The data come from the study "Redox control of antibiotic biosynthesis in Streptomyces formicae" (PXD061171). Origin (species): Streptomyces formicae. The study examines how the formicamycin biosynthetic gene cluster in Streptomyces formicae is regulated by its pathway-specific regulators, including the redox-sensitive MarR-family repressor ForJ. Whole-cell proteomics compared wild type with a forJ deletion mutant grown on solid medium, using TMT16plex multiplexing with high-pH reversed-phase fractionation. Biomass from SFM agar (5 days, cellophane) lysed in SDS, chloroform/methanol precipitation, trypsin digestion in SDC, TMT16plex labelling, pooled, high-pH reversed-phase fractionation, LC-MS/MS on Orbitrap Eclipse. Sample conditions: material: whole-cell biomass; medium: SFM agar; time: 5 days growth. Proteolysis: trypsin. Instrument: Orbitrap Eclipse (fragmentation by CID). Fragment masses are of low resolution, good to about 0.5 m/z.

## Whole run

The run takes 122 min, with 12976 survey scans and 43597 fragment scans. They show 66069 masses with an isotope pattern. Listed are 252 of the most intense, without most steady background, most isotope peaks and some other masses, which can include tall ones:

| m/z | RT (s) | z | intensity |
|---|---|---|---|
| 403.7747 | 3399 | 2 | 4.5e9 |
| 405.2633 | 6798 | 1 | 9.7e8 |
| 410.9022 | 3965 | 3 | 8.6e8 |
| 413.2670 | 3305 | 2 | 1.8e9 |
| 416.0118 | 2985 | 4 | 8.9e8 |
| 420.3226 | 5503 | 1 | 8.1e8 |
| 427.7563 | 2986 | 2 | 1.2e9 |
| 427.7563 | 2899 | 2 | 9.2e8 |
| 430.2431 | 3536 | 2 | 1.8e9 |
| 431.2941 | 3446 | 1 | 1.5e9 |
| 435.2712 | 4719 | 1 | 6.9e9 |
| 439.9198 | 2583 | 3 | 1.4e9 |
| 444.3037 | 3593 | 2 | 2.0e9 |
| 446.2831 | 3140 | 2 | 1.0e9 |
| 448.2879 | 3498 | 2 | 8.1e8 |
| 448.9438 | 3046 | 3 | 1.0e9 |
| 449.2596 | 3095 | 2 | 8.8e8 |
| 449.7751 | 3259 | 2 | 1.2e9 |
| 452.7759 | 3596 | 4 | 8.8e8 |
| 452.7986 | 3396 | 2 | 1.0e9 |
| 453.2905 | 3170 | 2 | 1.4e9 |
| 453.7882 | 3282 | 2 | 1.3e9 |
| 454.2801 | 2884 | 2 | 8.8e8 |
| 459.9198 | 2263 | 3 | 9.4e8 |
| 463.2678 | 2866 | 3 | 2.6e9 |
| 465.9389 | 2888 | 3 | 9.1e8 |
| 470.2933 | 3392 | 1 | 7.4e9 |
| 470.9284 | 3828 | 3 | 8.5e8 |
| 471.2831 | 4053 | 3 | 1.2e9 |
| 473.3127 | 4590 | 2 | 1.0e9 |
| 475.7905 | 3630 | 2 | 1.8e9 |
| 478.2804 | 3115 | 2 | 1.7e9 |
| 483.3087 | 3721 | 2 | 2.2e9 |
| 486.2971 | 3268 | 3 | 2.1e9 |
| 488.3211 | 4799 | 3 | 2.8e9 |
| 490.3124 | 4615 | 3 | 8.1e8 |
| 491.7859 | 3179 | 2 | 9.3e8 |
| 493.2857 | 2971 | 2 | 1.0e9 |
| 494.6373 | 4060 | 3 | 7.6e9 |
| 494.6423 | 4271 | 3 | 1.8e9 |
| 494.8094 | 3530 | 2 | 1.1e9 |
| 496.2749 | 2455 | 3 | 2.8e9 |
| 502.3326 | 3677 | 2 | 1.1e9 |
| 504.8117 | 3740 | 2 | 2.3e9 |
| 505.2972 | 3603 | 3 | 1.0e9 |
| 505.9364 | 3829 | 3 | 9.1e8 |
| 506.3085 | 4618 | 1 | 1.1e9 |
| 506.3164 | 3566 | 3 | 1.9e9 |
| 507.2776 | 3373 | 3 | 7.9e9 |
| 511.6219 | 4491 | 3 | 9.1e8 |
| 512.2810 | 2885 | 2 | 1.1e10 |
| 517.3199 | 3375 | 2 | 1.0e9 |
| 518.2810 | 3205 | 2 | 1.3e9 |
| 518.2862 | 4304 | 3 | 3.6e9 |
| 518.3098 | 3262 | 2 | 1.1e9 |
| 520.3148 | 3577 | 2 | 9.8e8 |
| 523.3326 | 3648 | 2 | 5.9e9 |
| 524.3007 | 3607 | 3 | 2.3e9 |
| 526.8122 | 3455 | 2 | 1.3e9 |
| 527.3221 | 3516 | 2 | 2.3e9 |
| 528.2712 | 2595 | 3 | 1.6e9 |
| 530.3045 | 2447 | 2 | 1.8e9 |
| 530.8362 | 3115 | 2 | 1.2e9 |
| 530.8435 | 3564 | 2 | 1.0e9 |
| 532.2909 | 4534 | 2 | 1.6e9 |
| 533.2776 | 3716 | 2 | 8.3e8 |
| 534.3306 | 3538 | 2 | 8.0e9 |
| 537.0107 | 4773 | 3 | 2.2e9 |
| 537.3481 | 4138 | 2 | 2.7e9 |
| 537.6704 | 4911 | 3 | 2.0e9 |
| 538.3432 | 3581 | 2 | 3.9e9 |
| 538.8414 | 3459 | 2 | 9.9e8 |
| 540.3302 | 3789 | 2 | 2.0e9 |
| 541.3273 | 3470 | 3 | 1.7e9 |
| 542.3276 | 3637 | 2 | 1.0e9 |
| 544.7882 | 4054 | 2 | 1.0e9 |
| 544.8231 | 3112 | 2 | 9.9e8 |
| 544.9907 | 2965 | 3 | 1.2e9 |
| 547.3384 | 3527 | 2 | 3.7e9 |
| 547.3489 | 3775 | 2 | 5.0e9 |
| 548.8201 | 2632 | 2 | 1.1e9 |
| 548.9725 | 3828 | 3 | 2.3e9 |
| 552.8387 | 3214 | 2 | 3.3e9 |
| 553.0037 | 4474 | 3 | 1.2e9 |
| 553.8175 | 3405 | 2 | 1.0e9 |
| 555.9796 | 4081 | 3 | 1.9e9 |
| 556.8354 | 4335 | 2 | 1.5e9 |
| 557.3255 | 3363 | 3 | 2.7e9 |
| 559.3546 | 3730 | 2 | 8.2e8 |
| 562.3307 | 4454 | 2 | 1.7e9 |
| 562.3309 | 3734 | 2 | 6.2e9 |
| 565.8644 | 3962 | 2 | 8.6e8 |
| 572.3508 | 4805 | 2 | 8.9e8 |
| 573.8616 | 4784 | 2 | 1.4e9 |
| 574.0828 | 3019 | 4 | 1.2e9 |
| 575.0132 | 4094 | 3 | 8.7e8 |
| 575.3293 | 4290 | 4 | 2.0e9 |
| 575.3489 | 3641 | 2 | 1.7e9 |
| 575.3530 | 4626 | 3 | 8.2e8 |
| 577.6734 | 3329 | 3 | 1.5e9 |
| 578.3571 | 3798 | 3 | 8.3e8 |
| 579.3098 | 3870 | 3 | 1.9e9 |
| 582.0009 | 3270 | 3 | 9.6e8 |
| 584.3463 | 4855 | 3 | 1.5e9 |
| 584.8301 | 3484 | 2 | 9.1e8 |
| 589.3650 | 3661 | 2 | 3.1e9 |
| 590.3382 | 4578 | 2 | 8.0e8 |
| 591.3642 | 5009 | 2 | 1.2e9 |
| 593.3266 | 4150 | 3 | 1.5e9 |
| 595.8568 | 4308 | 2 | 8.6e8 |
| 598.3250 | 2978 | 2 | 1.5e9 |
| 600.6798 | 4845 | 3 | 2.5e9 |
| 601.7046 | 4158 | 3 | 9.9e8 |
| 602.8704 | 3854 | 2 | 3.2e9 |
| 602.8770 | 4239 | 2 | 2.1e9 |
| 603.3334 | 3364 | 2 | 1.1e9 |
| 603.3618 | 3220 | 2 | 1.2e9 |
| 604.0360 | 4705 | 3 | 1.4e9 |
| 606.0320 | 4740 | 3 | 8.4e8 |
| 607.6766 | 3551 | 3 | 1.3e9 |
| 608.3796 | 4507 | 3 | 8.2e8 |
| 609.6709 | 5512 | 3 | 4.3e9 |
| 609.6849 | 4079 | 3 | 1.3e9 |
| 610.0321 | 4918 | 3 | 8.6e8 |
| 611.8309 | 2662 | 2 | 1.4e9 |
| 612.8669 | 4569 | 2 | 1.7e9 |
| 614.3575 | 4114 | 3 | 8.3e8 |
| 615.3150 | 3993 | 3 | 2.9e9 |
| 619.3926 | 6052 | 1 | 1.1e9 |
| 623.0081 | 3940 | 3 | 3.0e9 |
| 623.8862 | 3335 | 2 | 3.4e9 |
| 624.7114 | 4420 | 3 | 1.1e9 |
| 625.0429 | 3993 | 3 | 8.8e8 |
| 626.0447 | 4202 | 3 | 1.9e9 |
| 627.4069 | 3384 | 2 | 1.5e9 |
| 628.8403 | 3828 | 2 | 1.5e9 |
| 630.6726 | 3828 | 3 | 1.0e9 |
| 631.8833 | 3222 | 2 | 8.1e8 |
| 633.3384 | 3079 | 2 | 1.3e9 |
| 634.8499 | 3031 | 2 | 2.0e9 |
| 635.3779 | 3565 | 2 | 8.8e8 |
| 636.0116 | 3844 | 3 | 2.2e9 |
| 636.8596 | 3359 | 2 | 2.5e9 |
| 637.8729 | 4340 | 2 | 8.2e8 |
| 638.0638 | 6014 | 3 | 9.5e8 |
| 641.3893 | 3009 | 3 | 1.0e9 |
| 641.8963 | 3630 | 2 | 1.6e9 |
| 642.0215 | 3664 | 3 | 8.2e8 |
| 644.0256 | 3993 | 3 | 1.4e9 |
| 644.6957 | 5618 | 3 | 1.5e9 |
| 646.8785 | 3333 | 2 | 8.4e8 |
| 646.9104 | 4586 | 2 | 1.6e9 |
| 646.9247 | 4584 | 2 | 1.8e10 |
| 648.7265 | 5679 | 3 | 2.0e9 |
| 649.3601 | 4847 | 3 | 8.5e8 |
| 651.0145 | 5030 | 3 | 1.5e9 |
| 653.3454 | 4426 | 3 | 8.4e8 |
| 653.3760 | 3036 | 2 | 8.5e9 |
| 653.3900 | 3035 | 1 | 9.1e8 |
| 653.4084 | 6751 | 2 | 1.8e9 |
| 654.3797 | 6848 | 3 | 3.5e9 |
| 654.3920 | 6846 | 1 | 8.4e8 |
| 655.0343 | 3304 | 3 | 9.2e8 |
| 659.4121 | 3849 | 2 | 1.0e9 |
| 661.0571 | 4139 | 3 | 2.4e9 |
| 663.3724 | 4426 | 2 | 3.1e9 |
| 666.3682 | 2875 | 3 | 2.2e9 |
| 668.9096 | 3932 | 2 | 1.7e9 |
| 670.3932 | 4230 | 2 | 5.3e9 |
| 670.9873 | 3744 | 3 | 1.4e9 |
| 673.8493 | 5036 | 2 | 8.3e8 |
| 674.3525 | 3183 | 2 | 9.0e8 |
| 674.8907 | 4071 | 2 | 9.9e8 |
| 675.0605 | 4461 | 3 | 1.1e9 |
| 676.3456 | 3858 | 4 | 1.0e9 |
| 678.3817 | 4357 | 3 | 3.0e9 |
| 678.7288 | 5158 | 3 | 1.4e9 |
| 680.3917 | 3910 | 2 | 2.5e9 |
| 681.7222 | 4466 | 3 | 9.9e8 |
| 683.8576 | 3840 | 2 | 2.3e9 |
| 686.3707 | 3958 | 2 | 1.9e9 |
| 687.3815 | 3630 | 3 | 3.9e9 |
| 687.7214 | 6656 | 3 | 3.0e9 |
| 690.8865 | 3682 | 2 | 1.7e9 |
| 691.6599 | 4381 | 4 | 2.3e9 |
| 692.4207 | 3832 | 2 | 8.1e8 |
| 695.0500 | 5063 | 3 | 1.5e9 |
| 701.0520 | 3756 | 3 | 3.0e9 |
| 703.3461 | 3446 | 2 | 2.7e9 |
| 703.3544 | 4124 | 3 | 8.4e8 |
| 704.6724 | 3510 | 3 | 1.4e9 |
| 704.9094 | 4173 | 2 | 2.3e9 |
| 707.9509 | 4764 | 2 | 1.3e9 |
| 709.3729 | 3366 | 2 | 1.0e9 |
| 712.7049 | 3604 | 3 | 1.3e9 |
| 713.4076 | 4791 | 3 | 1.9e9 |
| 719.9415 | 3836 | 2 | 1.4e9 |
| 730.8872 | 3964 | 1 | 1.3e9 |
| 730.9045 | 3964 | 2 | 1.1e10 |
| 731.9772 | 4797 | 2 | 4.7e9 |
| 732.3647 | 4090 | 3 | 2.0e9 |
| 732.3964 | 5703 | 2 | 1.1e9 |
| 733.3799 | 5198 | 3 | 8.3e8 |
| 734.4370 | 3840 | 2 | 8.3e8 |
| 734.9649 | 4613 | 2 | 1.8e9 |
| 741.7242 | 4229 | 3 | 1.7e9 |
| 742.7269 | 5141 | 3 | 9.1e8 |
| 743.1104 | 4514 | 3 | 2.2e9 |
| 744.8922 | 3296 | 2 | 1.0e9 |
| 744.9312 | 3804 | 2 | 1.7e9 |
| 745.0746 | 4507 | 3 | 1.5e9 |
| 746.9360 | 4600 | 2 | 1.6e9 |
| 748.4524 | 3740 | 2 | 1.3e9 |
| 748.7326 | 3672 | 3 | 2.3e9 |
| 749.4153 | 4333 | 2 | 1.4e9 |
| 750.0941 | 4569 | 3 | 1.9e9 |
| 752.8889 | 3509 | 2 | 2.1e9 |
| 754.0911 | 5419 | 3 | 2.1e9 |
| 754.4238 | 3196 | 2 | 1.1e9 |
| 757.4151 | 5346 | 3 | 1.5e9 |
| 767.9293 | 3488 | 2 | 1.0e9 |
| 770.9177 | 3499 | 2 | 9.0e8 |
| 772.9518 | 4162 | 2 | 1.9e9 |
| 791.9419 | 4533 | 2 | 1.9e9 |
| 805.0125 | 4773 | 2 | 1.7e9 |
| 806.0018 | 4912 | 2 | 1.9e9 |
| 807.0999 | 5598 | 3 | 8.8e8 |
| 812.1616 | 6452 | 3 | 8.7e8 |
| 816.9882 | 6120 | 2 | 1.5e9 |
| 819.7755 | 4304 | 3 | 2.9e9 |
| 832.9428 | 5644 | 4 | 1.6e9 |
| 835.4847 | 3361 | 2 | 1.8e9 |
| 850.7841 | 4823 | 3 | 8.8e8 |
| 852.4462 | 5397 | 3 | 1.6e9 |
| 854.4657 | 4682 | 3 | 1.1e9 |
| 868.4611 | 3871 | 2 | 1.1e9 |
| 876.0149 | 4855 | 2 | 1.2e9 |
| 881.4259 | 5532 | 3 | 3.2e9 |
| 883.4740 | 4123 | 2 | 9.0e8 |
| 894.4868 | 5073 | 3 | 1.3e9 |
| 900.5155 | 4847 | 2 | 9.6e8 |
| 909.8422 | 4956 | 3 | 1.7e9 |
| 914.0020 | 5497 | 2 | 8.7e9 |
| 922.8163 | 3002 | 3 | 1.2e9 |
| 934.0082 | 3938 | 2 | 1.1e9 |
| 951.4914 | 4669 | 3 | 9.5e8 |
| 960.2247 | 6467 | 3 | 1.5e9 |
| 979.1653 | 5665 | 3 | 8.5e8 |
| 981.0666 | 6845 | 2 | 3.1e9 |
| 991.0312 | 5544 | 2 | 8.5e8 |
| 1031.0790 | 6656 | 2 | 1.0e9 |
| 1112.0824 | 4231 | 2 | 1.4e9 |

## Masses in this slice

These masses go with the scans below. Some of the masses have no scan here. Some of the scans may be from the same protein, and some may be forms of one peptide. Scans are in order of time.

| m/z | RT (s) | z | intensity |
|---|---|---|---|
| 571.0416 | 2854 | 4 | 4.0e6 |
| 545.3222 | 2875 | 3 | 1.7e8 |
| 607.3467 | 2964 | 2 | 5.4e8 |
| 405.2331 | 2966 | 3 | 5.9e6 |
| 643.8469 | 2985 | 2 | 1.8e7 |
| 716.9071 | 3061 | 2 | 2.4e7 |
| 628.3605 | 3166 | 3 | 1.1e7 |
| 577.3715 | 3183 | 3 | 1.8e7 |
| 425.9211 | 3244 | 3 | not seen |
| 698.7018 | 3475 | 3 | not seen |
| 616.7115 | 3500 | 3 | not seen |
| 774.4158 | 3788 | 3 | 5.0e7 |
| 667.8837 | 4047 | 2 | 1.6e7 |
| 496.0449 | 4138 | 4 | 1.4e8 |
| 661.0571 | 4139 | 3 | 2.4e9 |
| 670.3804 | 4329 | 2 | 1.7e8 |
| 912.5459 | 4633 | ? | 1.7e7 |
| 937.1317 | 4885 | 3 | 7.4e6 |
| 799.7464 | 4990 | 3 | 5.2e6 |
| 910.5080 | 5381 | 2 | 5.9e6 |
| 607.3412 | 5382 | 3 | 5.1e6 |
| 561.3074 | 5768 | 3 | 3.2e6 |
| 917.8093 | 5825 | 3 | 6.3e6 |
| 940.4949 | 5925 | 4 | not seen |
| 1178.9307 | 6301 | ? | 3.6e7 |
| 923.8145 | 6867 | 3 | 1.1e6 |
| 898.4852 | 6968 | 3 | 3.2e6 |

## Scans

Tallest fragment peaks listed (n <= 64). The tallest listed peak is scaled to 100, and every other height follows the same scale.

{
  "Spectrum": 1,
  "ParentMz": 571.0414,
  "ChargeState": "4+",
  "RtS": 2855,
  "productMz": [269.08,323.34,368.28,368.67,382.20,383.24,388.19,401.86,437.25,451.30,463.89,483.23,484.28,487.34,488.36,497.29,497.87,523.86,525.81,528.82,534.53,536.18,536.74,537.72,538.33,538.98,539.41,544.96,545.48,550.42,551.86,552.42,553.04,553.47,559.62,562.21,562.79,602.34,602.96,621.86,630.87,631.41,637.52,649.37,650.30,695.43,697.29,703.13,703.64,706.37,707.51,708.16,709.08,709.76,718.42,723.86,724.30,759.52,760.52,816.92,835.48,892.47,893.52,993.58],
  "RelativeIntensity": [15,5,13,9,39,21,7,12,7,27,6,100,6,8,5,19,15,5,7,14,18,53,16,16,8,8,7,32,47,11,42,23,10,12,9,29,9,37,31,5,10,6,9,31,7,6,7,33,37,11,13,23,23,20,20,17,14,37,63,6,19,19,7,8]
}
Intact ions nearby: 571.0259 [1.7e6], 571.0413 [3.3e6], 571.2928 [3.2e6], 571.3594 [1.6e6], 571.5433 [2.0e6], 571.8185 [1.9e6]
Peptide: unidentified

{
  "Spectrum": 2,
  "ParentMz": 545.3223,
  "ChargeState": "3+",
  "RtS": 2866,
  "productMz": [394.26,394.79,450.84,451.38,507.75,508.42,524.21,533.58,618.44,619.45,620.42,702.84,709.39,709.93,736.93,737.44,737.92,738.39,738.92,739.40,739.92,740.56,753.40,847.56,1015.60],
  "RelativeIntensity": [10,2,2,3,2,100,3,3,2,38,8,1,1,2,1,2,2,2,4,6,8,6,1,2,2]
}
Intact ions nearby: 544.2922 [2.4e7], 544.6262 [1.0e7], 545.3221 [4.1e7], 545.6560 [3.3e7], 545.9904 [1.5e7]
Peptide: (tmtpro)-RNPDLDPAK(tmtpro)
Confidence in the match: 98%
Fragment assignments:
- b6++, 508.42
- y3, 619.45
- b4++, 394.26
- y3 isotope, 620.42
- y1, 451.38
- y5, 847.56
- b6, 1015.60

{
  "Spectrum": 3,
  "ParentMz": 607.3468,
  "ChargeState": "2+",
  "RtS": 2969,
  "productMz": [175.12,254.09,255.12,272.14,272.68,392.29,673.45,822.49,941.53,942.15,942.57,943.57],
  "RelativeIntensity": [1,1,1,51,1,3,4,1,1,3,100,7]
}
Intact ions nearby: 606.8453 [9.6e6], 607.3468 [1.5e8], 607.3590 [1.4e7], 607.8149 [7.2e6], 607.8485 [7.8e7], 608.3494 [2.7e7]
Peptide: (tmtpro)-SPLAPGDPR
Confidence in the match: 99%
Fragment assignments:
- b7, 942.57
- y2, 272.14
- b7 isotope, 943.57
- b4, 673.45
- b1, 392.29
- y8, 822.49
- y1, 175.12

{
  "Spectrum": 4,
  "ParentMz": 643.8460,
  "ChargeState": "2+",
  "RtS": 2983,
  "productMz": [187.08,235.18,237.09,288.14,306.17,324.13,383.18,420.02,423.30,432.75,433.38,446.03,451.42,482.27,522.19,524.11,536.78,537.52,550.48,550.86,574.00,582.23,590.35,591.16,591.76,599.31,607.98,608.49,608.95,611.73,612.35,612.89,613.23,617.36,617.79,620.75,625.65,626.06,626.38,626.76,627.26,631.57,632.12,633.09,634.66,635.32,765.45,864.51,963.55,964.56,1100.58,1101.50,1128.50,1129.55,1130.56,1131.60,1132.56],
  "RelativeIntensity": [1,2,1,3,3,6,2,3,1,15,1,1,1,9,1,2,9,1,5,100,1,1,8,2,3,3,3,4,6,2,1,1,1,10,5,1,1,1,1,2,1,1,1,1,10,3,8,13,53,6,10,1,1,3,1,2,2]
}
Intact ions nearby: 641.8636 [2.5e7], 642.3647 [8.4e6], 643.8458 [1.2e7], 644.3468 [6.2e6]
Peptide: (tmtpro)-GGGSAMVVHPA
Confidence in the match: 99%
Fragment assignments:
- b9++, 550.86
- b8, 963.55
- b7, 864.51
- precursor-H2O++, 634.66
- b9, 1100.58
- b5-NH3, 617.36
- b6, 765.45
- b8 isotope, 964.56
- y3, 324.13
- b10++, 599.31
- y3-H2O, 306.17
- b9 isotope, 1101.50
- y4, 423.30

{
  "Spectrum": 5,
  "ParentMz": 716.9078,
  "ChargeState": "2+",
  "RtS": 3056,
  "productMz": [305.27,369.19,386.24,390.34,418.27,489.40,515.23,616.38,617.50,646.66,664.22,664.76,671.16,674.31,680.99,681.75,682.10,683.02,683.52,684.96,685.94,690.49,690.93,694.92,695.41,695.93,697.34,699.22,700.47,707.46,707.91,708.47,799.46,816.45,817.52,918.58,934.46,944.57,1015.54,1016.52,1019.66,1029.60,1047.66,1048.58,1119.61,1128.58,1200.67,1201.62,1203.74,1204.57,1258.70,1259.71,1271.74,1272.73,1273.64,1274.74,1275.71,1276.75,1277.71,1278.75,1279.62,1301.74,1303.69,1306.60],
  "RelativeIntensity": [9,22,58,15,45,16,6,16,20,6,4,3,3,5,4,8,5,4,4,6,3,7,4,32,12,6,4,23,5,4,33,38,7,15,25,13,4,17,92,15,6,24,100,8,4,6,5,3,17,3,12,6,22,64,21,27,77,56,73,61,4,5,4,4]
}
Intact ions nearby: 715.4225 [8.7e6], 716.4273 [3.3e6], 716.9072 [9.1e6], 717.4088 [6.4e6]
Peptide: (tmtpro)-IAQTVTEPNR
Confidence in the match: 99%
Fragment assignments:
- b7, 1047.66
- y9, 1015.54
- y3, 386.24
- b1, 418.27
- precursor-H2O++, 707.91
- b5, 817.52
- b7-H2O, 1029.60
- y3-NH3, 369.19
- b3, 617.50
- y8, 944.57
- b2, 489.40
- y5, 616.38
- a1, 390.34
- y9 isotope, 1016.52
- y7, 816.45
- b6, 918.58
- b9, 1258.70
- b7 isotope, 1048.58
- a4, 690.49
- y4, 515.23
- a7, 1019.66
- b9 isotope, 1259.71
- y6-H2O, 697.34

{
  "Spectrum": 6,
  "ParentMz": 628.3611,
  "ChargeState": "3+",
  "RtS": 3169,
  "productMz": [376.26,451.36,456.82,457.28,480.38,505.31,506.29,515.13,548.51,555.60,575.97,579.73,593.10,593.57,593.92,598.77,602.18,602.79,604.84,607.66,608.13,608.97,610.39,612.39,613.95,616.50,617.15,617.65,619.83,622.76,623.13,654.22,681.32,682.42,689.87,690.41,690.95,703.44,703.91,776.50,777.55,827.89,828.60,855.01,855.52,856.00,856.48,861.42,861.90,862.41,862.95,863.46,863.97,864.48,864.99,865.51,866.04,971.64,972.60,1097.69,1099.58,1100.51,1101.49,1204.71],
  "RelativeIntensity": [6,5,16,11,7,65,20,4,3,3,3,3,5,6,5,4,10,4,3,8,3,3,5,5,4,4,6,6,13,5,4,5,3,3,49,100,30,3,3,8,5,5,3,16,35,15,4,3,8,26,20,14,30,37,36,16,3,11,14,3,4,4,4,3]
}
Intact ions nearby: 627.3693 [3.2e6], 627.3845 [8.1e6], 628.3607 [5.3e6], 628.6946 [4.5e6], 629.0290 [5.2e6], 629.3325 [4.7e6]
Peptide: (tmtpro)-AEPPGRPVVVVSTDR
Confidence in the match: 95%
Fragment assignments:
- b2 or b7++, 505.31
- y13++, 689.87
- b14++, 855.01
- b6++, 456.82
- y9, 971.64
- b3, 602.18
- b1, 376.26
- y11++, 593.10
- b11++, 703.44

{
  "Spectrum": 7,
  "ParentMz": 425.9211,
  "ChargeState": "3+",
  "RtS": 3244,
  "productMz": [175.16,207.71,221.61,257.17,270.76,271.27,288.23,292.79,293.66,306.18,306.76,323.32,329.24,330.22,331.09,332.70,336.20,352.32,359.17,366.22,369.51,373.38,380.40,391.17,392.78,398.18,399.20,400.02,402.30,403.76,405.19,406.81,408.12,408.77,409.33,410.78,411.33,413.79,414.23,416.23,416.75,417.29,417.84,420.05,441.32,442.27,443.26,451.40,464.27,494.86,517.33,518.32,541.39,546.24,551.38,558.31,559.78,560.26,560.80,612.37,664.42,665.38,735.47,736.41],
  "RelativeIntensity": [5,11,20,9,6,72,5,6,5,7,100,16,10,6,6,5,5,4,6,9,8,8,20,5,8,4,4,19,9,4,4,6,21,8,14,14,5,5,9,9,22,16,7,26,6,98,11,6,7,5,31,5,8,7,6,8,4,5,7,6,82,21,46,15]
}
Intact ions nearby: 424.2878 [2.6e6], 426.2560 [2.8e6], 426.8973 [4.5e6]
Peptide: (tmtpro)-HVAFTQIR
Confidence in the match: 99%
Fragment assignments:
- b3++, 306.76
- b1, 442.27
- y5, 664.42
- b2++, 271.27
- y6, 735.47
- y4, 517.33
- precursor-H2O+++, 420.05
- y5 isotope, 665.38
- b1++, 221.61
- b4++, 380.40
- y6 isotope, 736.41
- b1 isotope, 443.26
- a1, 414.23
- y3, 416.23
- b2, 541.39
- b7++, 551.38
- b3, 612.37
- y5++, 332.70
- y2, 288.23
- y4 isotope, 518.32
- b6++, 494.86
- y1, 175.16

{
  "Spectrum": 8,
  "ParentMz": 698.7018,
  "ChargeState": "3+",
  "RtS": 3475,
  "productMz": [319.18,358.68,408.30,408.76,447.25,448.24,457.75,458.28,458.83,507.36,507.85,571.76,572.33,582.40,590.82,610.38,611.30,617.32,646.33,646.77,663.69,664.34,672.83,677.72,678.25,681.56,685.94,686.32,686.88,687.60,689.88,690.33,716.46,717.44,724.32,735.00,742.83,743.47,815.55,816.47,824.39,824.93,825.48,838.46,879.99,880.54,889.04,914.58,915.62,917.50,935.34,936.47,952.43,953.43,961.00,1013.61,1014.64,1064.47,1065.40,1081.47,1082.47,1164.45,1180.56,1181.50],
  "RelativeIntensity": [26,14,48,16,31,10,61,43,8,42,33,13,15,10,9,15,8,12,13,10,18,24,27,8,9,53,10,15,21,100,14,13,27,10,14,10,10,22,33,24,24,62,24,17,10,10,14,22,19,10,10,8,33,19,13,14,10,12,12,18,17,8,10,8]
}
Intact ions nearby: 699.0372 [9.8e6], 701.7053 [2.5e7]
Peptide: (tmtpro)-SGPAVVVVENNNYQGSR
Confidence in the match: 99%
Fragment assignments:
- b13++, 824.93
- b6++, 408.30
- b8++, 507.36
- y8, 952.43
- b6, 815.55
- y4, 447.25
- b5, 716.46
- y3, 319.18
- b7, 914.58
- y8 isotope, 953.43
- y9, 1081.47
- y7, 838.46
- y5, 610.38
- b9++, 572.33
- b8, 1013.61
- y6, 724.32
- y12++, 689.88
- b4, 617.32
- y9-NH3, 1064.47
- y10, 1180.56
- b8 isotope, 1014.64
- b12++, 742.83
- b5 isotope, 717.44
- b11++, 685.94
- y4 isotope, 448.24
- y10++, 590.82
- y10 isotope, 1181.50

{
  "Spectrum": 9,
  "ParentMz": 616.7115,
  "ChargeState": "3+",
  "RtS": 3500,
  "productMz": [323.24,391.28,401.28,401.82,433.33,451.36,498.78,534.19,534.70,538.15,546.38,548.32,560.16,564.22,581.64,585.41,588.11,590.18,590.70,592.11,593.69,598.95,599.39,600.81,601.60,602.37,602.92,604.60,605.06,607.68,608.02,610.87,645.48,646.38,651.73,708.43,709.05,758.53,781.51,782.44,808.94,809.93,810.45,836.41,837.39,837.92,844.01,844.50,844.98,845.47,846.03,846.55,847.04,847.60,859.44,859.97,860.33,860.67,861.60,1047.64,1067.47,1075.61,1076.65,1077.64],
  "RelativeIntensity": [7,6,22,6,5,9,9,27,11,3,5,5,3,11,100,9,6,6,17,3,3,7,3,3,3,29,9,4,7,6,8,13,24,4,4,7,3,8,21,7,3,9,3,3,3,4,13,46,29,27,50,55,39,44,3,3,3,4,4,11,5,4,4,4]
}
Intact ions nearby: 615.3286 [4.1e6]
Peptide: (tmtpro)-QIVLSSDRPPK(tmtpro)
Confidence in the match: 99%
Fragment assignments:
- y8++ or b8++, 602.37
- y3 or b3, 645.48
- y4++, 401.28
- precursor-H2O+++, 610.87
- b7, 1047.64
- y1, 451.36
- b4, 758.53
- y10++, 708.43
- y2, 548.32
- b2, 546.38

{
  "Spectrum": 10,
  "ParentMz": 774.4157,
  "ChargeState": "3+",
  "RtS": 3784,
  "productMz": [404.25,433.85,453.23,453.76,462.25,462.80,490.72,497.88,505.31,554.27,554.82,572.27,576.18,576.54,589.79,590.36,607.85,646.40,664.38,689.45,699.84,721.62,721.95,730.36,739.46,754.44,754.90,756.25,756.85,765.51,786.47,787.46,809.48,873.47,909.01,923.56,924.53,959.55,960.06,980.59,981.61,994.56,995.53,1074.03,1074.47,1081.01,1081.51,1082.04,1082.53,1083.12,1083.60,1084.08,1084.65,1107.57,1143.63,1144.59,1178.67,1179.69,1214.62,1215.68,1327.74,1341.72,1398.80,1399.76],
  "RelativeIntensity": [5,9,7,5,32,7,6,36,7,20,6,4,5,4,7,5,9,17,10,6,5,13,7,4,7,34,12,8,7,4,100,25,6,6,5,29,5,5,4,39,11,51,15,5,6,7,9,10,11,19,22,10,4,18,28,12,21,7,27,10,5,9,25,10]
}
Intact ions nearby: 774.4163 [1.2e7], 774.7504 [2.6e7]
Peptide: (tmtpro)-VNQYGGAIAYGHPLASSGVR
Confidence in the match: 99%
Fragment assignments:
- y8, 786.47
- b7, 994.56
- y10, 980.59
- b7++, 497.88
- y9++ or b6++, 462.25
- y9 or b6, 923.56
- y11, 1143.63
- y12, 1214.62
- y14 or b11, 1398.80
- y8 isotope, 787.46
- b9, 1178.67
- b8, 1107.57
- b3, 646.40
- b7 isotope, 995.53
- y11 isotope, 1144.59
- y10 isotope, 981.61
- y12 isotope, 1215.68
- y13++, 664.38
- b10, 1341.72
- b5++, 433.85
- y12++, 607.85
- b9 isotope, 1179.69
- y16++, 756.85
- y5, 505.31
- y7, 689.45
- b14++, 873.47
- b4, 809.48
- y10++, 490.72
- b19++, 1074.03
- y13, 1327.74
- b1, 404.25
- b15++, 909.01
- y19++, 959.55
- y11++, 572.27

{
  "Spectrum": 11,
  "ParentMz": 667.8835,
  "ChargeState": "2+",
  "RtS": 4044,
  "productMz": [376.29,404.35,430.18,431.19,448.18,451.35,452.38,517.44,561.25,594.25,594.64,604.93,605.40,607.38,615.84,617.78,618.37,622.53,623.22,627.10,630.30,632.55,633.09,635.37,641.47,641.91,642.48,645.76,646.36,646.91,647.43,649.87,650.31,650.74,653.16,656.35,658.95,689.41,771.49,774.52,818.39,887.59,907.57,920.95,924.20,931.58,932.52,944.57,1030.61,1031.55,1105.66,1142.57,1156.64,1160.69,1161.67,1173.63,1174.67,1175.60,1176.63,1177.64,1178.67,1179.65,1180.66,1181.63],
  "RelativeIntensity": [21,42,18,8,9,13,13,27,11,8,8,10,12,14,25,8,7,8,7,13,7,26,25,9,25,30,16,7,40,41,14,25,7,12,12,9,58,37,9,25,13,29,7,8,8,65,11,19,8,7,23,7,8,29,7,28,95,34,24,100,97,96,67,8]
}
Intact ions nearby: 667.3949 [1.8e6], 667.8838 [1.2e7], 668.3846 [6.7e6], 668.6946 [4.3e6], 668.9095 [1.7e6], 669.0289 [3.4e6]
Peptide: (tmtpro)-VLEQLGSER
Confidence in the match: 99%
Fragment assignments:
- y8, 931.58
- precursor-H2O++, 658.95
- b1, 404.35
- b3, 646.36
- y6, 689.41
- b8, 1160.69
- b5, 887.59
- b2, 517.44
- b4, 774.52
- a1, 376.29
- b6, 944.57
- y7, 818.39
- y8 isotope, 932.52
- y5, 561.25
- y4, 448.18
- b8-H2O, 1142.57
- a3, 618.37
- b8 isotope, 1161.67

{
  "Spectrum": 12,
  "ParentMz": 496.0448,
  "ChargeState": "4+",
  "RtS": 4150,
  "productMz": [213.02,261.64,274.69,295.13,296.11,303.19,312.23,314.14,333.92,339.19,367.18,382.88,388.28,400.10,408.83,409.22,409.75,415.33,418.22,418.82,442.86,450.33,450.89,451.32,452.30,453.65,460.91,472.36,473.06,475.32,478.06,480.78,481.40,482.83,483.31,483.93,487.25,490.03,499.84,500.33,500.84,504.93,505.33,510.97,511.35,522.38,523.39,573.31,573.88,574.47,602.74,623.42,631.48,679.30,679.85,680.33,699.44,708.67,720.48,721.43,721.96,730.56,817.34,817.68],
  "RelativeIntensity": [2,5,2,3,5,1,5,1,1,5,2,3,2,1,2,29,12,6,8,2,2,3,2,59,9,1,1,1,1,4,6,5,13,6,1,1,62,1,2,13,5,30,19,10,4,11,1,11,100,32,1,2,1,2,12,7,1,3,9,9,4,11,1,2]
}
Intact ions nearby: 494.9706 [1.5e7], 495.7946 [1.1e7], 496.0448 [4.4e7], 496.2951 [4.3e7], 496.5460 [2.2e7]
Peptide: (tmtpro)-FK(tmtpro)DFPDTAK(tmtpro)
Confidence in the match: 99%
Fragment assignments:
- b4++, 573.88
- y1, 451.32
- y5-H2O++, 409.22
- y2-NH3, 505.33
- b3++, 500.33
- b6++, 679.85
- b7++, 730.56
- y2, 522.38
- y8+++, 510.97
- b7-H2O++ or y4-NH3, 721.43
- y4-H2O, 720.48
- y5++, 418.22
- y6-H2O++, 482.83
- y3++, 312.23
- b2++, 442.86
- y2 isotope, 523.39

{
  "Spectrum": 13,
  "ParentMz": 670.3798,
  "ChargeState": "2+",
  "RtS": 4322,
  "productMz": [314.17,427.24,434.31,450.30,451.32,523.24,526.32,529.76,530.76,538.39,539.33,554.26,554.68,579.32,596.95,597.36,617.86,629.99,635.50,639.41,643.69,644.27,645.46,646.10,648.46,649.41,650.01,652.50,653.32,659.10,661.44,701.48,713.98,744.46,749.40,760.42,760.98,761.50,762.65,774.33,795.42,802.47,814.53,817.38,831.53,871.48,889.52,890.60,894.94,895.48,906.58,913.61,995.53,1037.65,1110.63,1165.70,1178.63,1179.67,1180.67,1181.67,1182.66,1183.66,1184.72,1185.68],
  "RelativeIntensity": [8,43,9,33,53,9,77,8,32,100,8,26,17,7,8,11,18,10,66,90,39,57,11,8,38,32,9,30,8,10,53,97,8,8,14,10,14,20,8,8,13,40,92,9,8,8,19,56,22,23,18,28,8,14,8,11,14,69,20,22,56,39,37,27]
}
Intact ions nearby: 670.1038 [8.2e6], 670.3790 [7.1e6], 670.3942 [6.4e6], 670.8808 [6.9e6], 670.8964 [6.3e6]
Peptide: unidentified

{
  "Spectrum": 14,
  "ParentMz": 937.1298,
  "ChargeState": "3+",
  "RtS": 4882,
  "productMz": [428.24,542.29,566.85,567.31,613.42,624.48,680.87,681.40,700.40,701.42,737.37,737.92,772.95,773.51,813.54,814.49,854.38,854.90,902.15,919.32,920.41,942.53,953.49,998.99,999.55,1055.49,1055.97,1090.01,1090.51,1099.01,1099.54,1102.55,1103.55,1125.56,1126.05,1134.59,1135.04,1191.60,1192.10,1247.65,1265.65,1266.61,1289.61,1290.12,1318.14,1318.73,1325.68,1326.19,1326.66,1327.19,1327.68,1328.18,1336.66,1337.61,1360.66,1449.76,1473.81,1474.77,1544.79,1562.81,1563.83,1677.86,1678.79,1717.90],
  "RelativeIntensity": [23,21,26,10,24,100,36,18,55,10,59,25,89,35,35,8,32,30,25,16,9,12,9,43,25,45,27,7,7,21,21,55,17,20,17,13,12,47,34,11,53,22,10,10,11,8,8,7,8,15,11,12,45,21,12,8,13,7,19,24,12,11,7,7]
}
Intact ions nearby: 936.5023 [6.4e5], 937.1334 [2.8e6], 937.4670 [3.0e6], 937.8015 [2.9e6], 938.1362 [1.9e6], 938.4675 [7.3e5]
Peptide: (tmtpro)-RYETYDDLLAYC(cam)ELSANPVGR
Confidence in the match: 99%
Fragment assignments:
- b2 or b7++, 624.48
- b10++, 772.95
- b9++, 737.37
- y7, 700.40
- y10, 1102.55
- y11, 1265.65
- b17++, 1191.60
- y12, 1336.66
- b14++, 1055.49
- b13++, 998.99
- b8++, 680.87
- y8, 813.54
- b11++, 854.90
- b6++, 566.85
- y14, 1562.81
- y6, 613.42
- y4, 428.24
- y11 isotope, 1266.61
- y12 isotope, 1337.61
- b15++, 1099.01
- y5, 542.29
- b16-H2O++, 1125.56
- b10, 1544.79
- y10 isotope, 1103.55
- b9, 1473.81
- b16++, 1134.59
- y9, 942.53
- b8, 1360.66
- y14 isotope, 1563.83
- b20++, 1318.14
- y15, 1677.86
- b7, 1247.65
- y7 isotope, 701.42
- b19++, 1289.61
- y8 isotope, 814.49
- y13, 1449.76
- b15-H2O++, 1090.01
- b9 isotope, 1474.77
- y15 isotope, 1678.79

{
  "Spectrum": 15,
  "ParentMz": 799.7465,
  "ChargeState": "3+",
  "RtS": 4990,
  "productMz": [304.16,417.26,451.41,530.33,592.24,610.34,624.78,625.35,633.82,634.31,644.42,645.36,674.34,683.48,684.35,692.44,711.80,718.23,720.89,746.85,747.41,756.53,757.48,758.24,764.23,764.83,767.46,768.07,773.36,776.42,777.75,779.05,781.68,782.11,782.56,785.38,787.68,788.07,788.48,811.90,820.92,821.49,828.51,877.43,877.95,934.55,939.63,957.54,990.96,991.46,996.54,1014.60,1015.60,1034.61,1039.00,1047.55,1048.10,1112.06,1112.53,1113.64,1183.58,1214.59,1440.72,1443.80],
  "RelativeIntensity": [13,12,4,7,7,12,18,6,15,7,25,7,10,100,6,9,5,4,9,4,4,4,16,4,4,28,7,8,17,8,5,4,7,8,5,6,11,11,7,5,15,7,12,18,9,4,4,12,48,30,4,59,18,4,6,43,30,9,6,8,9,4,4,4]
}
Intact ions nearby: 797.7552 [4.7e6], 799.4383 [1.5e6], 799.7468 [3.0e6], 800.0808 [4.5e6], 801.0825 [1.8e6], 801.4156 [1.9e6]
Peptide: (tmtpro)-SM(ox)APSSSGGTTVGEALNILER
Confidence in the match: 99%
Fragment assignments:
- b12-H2O++, 683.48
- y9, 1014.60
- b18++, 990.96
- b19++, 1047.55
- y5, 644.42
- y9 isotope, 1015.60
- b16++, 877.43
- y6, 757.48
- b11-H2O++, 633.82
- b15++, 820.92
- y2, 304.16
- y7, 828.51
- b3, 610.34
- y3, 417.26
- y8, 957.54
- b20++, 1112.06
- b12++, 692.44
- b13++, 720.89
- b10, 1183.58
- b5-H2O or b14-H2O++, 776.42
- y10, 1113.64
- y4, 530.33
- y5 isotope, 645.36
- b14++, 785.38
- b15-H2O++, 811.90
- y8-H2O, 939.63
- y11, 1214.59
- b13, 1440.72
- b17++, 934.55
- y9-H2O, 996.54

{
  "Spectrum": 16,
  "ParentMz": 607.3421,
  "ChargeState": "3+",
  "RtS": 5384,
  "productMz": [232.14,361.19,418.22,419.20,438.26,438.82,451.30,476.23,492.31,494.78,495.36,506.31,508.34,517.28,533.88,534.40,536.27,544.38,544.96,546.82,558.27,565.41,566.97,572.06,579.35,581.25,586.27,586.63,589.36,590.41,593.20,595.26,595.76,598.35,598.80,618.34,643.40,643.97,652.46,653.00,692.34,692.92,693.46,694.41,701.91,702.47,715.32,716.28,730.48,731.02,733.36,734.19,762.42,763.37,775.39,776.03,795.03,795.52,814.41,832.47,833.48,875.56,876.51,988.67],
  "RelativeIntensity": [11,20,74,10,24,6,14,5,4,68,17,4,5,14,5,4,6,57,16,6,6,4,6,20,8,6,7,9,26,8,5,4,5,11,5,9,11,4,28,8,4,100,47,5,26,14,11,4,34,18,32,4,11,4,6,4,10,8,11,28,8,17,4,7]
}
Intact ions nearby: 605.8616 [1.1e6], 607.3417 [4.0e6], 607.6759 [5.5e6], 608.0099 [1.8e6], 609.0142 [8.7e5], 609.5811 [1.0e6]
Peptide: (tmtpro)-QTLDLLVDTVGEGR
Confidence in the match: 99%
Fragment assignments:
- b10-H2O++, 692.92
- y4, 418.22
- b6++, 494.78
- b7++, 544.38
- b11++, 730.48
- y7, 733.36
- y8, 832.47
- b9++, 652.46
- b10++, 701.91
- b5++, 438.26
- y3, 361.19
- b5, 875.56
- y5, 517.28
- b13-H2O++ or y8-H2O, 814.41
- b9-H2O++, 643.40
- y2, 232.14
- b4, 762.42
- y7-H2O, 715.32
- y4 isotope, 419.20
- b12++, 795.03
- y6, 618.34
- y8 isotope, 833.48
- b6, 988.67
- b5 isotope, 876.51
- b2, 534.40
- y7 isotope, 734.19
- y7-H2O isotope, 716.28
- b4 isotope, 763.37
- a2, 506.31

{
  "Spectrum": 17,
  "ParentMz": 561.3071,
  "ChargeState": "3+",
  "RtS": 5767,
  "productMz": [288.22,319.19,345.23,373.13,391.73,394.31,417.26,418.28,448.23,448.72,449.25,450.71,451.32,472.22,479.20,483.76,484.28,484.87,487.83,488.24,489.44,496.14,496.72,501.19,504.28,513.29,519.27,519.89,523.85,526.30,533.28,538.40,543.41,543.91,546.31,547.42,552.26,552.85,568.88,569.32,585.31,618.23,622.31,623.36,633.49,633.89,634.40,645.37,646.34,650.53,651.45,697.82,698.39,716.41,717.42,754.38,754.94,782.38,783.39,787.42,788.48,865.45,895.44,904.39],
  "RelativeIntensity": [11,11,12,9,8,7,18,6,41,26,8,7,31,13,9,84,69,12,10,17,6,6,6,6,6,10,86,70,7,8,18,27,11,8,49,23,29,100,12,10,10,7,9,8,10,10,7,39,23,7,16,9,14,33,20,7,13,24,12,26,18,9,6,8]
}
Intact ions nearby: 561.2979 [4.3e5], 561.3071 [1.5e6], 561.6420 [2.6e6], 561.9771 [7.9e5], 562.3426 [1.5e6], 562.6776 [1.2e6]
Peptide: (tmtpro)-SADGFLAAVEELR
Confidence in the match: 99%
Fragment assignments:
- y10++, 552.85
- b8++, 519.27
- b7++, 483.76
- y4, 546.31
- b6++, 448.23
- y5, 645.37
- y6, 716.41
- y7, 787.42
- b5, 782.38
- y4 isotope, 547.42
- y6 isotope, 717.42
- y3, 417.26
- b9++, 568.88
- b5 isotope, 783.39
- y2, 288.22
- b10++, 633.49
- b11++, 697.82
- y10-H2O++, 543.91
- y8++, 450.71
- y7++, 394.31
- y3 isotope, 418.28
- b6, 895.44

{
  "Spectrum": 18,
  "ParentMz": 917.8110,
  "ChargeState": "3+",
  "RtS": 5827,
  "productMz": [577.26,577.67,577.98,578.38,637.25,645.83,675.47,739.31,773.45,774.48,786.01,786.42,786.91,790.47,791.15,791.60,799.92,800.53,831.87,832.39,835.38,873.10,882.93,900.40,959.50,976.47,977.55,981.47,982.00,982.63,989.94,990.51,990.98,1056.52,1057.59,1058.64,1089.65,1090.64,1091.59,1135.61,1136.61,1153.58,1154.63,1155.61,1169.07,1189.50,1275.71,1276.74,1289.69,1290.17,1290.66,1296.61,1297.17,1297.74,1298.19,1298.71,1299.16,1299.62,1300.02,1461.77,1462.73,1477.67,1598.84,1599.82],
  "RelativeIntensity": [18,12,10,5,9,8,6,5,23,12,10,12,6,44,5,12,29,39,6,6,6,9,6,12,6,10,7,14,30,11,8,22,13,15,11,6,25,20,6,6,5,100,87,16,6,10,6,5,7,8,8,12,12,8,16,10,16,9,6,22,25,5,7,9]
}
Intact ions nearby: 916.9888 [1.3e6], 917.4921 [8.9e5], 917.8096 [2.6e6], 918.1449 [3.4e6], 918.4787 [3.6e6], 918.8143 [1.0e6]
Peptide: (tmtpro)-ASLVDWIWGEHPPADATNALQR
Confidence in the match: 99%
Fragment assignments:
- y11, 1153.58
- y11 isotope, 1154.63
- b5, 790.47
- b11++, 799.92
- b7, 1089.65
- y7, 773.45
- b10, 1461.77
- b7 isotope, 1090.64
- y11++, 577.26
- y10, 1056.52
- y7 isotope, 774.48
- y10 isotope, 1057.59
- b6, 976.47
- y12++, 645.83
- y12, 1290.66
- b15++, 989.94
- b6 isotope, 977.55
- b11, 1598.84
- y15++, 832.39
- b8, 1275.71
- b19++, 1169.07
- b4, 675.47
- y9, 959.50
- y11-H2O, 1135.61
- b8 isotope, 1276.74
- b11-H2O++, 791.15

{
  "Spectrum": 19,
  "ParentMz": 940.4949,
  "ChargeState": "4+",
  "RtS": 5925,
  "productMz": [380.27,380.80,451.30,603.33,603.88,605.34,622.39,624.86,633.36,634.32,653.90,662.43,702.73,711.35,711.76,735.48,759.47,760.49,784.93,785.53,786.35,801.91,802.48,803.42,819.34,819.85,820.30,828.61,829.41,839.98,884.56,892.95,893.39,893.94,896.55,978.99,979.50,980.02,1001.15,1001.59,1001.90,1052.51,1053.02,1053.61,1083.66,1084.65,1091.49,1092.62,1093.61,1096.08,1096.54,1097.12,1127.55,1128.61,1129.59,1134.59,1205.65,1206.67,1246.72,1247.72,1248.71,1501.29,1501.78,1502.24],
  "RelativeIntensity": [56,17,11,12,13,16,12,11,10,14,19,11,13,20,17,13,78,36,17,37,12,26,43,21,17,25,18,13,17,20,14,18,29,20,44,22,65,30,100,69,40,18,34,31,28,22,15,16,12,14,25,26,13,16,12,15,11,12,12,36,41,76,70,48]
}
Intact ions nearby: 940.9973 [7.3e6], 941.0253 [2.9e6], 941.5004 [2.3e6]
Peptide: (tmtpro)-GFLLNNELTDFSFAPADPAVHDPNLPGPGK(tmtpro)
Confidence in the match: 90%
Fragment assignments:
- y5, 759.47
- y17++, 979.50
- y5++, 380.27
- y5 isotope, 760.49
- y18++, 1053.02
- y8, 1083.66
- y13++, 801.91
- y19++, 1096.54
- y8 isotope, 1084.65
- y3, 605.34
- b7, 1092.62
- b4, 735.48
- b18++ or y29-H2O+++, 1127.55
- b3, 622.39
- b7 isotope, 1093.61
- b8, 1205.65
- y1, 451.30
- y4, 662.43

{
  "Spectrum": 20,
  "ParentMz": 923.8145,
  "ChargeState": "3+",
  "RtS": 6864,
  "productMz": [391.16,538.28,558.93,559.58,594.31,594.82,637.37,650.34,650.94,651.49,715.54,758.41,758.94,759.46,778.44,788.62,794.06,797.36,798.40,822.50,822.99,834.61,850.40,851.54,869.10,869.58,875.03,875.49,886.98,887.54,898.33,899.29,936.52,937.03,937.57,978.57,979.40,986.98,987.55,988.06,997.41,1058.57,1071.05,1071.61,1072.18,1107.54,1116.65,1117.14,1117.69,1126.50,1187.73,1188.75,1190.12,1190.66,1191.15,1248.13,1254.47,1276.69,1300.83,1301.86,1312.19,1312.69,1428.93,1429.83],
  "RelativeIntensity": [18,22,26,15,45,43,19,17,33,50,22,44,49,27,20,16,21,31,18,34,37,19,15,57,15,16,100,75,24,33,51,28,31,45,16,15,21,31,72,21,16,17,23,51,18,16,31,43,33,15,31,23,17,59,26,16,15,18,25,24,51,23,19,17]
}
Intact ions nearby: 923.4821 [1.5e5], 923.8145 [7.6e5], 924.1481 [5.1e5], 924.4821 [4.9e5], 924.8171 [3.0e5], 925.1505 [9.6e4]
Peptide: (tmtpro)-LLGSLSQLALQSGAEVTC(cam)VFDGAE
Confidence in the match: 99%
Fragment assignments:
- b6, 875.49
- b17++, 987.55
- y8, 898.33
- b12++, 758.94
- b16++, 937.03
- b14++, 822.99
- y7, 797.36
- b9, 1187.73
- b8 or b19++, 1116.65
- y8 isotope, 899.29
- b10, 1300.83
- b10 isotope, 1301.86
- b15++, 886.98
- b9 isotope, 1188.75
- y5, 538.28
- y9-H2O, 979.40
- b11, 1428.93
- y6, 637.37
- y7 isotope, 798.40
- y4, 391.16
- b20++, 1190.12
- b11 isotope, 1429.83
- b5, 788.62
- y9, 997.41
- b21++, 1248.13
- y10, 1126.50
- y12, 1254.47

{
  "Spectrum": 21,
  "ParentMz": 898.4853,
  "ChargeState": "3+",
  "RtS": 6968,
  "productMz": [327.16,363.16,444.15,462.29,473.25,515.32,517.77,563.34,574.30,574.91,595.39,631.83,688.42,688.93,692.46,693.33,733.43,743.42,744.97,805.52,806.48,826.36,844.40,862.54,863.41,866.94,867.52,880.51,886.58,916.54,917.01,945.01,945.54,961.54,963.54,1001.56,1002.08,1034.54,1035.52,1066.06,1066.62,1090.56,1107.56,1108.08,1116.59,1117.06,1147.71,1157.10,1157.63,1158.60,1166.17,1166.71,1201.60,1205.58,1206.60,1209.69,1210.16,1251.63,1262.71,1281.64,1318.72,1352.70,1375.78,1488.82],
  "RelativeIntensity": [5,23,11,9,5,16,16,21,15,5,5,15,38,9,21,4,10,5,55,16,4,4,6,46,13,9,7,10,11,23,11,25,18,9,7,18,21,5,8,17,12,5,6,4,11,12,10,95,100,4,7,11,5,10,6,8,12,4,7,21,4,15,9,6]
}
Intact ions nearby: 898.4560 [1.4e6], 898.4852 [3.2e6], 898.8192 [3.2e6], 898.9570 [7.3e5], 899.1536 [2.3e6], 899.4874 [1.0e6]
Peptide: (tmtpro)-ETVVTEALDLLDEVGLETVSTR
Confidence in the match: 99%
Fragment assignments:
- b19-H2O++, 1157.10
- b11++, 744.97
- y8, 862.54
- b10++, 688.42
- b15++, 945.01
- b14++, 916.54
- y3, 363.16
- y5, 563.34
- y6, 692.46
- b16++, 1001.56
- b17++, 1066.06
- y7, 805.52
- y8 isotope, 863.41
- b18++, 1117.06
- y11, 1205.58
- b8, 1147.71
- b4, 733.43
- b10, 1375.78
- y4, 462.29
- b13++, 866.94
- y9, 961.54
- b20++, 1209.69
- b19++, 1166.17
- b6, 963.54
- b9, 1262.71
- b18-H2O++, 1107.56
- y11 isotope, 1206.60
- b11, 1488.82
- y10, 1090.56
- b7, 1034.54
- y12, 1318.72
- y6 isotope, 693.33
- y7 isotope, 806.48

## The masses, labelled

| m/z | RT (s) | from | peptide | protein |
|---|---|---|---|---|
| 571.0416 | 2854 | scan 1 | unlabelled | - |
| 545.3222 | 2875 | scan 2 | (tmtpro)-RNPDLDPAK(tmtpro) | 3-ketoacyl-CoA thiolase (A0A291QI74) |
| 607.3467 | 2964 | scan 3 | (tmtpro)-SPLAPGDPR | Glutathione hydrolase proenzyme (A0A291QJS0) |
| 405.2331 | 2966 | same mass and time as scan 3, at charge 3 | (tmtpro)-SPLAPGDPR | Glutathione hydrolase proenzyme (A0A291QJS0) |
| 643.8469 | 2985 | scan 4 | (tmtpro)-GGGSAMVVHPA | Glutathione hydrolase proenzyme (A0A291QJS0) |
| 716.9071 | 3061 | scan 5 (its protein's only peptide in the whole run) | (tmtpro)-IAQTVTEPNR | Succinyl-diaminopimelate desuccinylase (A0A291QFM9) (rests on one peptide) |
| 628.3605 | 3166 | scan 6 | (tmtpro)-AEPPGRPVVVVSTDR | RNA-binding protein (A0A291Q5R7) |
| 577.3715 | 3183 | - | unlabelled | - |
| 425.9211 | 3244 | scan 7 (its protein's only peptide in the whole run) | (tmtpro)-HVAFTQIR | WD40 domain protein beta Propeller (A0A291QH76) (rests on one peptide) |
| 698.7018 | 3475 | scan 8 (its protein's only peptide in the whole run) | (tmtpro)-SGPAVVVVENNNYQGSR | Uncharacterized protein (A0A291QJ28) (rests on one peptide) |
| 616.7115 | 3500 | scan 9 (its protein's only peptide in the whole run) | (tmtpro)-QIVLSSDRPPK(tmtpro) | dnaA (rests on one peptide) |
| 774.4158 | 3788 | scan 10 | (tmtpro)-VNQYGGAIAYGHPLASSGVR | 3-ketoacyl-CoA thiolase (A0A291QI74) |
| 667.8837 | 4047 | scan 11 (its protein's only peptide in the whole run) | (tmtpro)-VLEQLGSER | Cobalt-precorrin-6y C5-methyltransferase (A0A291QHW5) (rests on one peptide) |
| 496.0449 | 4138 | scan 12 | (tmtpro)-FK(tmtpro)DFPDTAK(tmtpro) | Glutathione hydrolase proenzyme (A0A291QJS0) |
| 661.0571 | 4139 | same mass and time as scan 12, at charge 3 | (tmtpro)-FK(tmtpro)DFPDTAK(tmtpro) | Glutathione hydrolase proenzyme (A0A291QJS0) |
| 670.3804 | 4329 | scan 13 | unlabelled | - |
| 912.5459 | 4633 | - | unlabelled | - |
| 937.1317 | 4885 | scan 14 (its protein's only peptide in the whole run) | (tmtpro)-RYETYDDLLAYC(cam)ELSANPVGR | Phytoene synthase (A0A291QKC6) (rests on one peptide) |
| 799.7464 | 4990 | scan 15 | (tmtpro)-SM(ox)APSSSGGTTVGEALNILER | Glutathione hydrolase proenzyme (A0A291QJS0) |
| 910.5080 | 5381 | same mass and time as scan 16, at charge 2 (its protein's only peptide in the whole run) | (tmtpro)-QTLDLLVDTVGEGR | nfo (rests on one peptide) |
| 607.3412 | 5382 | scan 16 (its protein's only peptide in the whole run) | (tmtpro)-QTLDLLVDTVGEGR | nfo (rests on one peptide) |
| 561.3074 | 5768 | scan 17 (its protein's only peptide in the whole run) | (tmtpro)-SADGFLAAVEELR | Putative gas vesicle synthesis protein (A0A291QK97) (rests on one peptide) |
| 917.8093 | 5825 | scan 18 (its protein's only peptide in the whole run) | (tmtpro)-ASLVDWIWGEHPPADATNALQR | Signal transduction response regulator / Disease resistance domain-containing protein (A0A291QBB7) (rests on one peptide) |
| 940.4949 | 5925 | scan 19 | (tmtpro)-GFLLNNELTDFSFAPADPAVHDPNLPGPGK(tmtpro) | Glutathione hydrolase proenzyme (A0A291QJS0) |
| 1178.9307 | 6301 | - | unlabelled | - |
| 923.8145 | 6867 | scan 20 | (tmtpro)-LLGSLSQLALQSGAEVTC(cam)VFDGAE | RNA-binding protein (A0A291Q5R7) |
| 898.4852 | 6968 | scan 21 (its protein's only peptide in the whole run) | (tmtpro)-ETVVTEALDLLDEVGLETVSTR | Transcriptional regulator, TetR family (A0A291QM63) (rests on one peptide) |

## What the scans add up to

- Scans 2 and 10: 2 peptides of 3-ketoacyl-CoA thiolase (KY5_6198c, A0A291QI74). These scans cover residues 46-54 and 343-362 of its 408 residues.
- Scans 3, 4, 12, 15 and 19: 5 peptides of Glutathione hydrolase proenzyme (KY5_6696, A0A291QJS0). These scans cover residues 181-189, 282-302, 366-374, 428-457 and 573-583 of its 584 residues.
- Scans 6 and 20: 2 peptides of RNA-binding protein (KY5_2122c, A0A291Q5R7). These scans cover residues 352-375 and 409-423 of its 449 residues.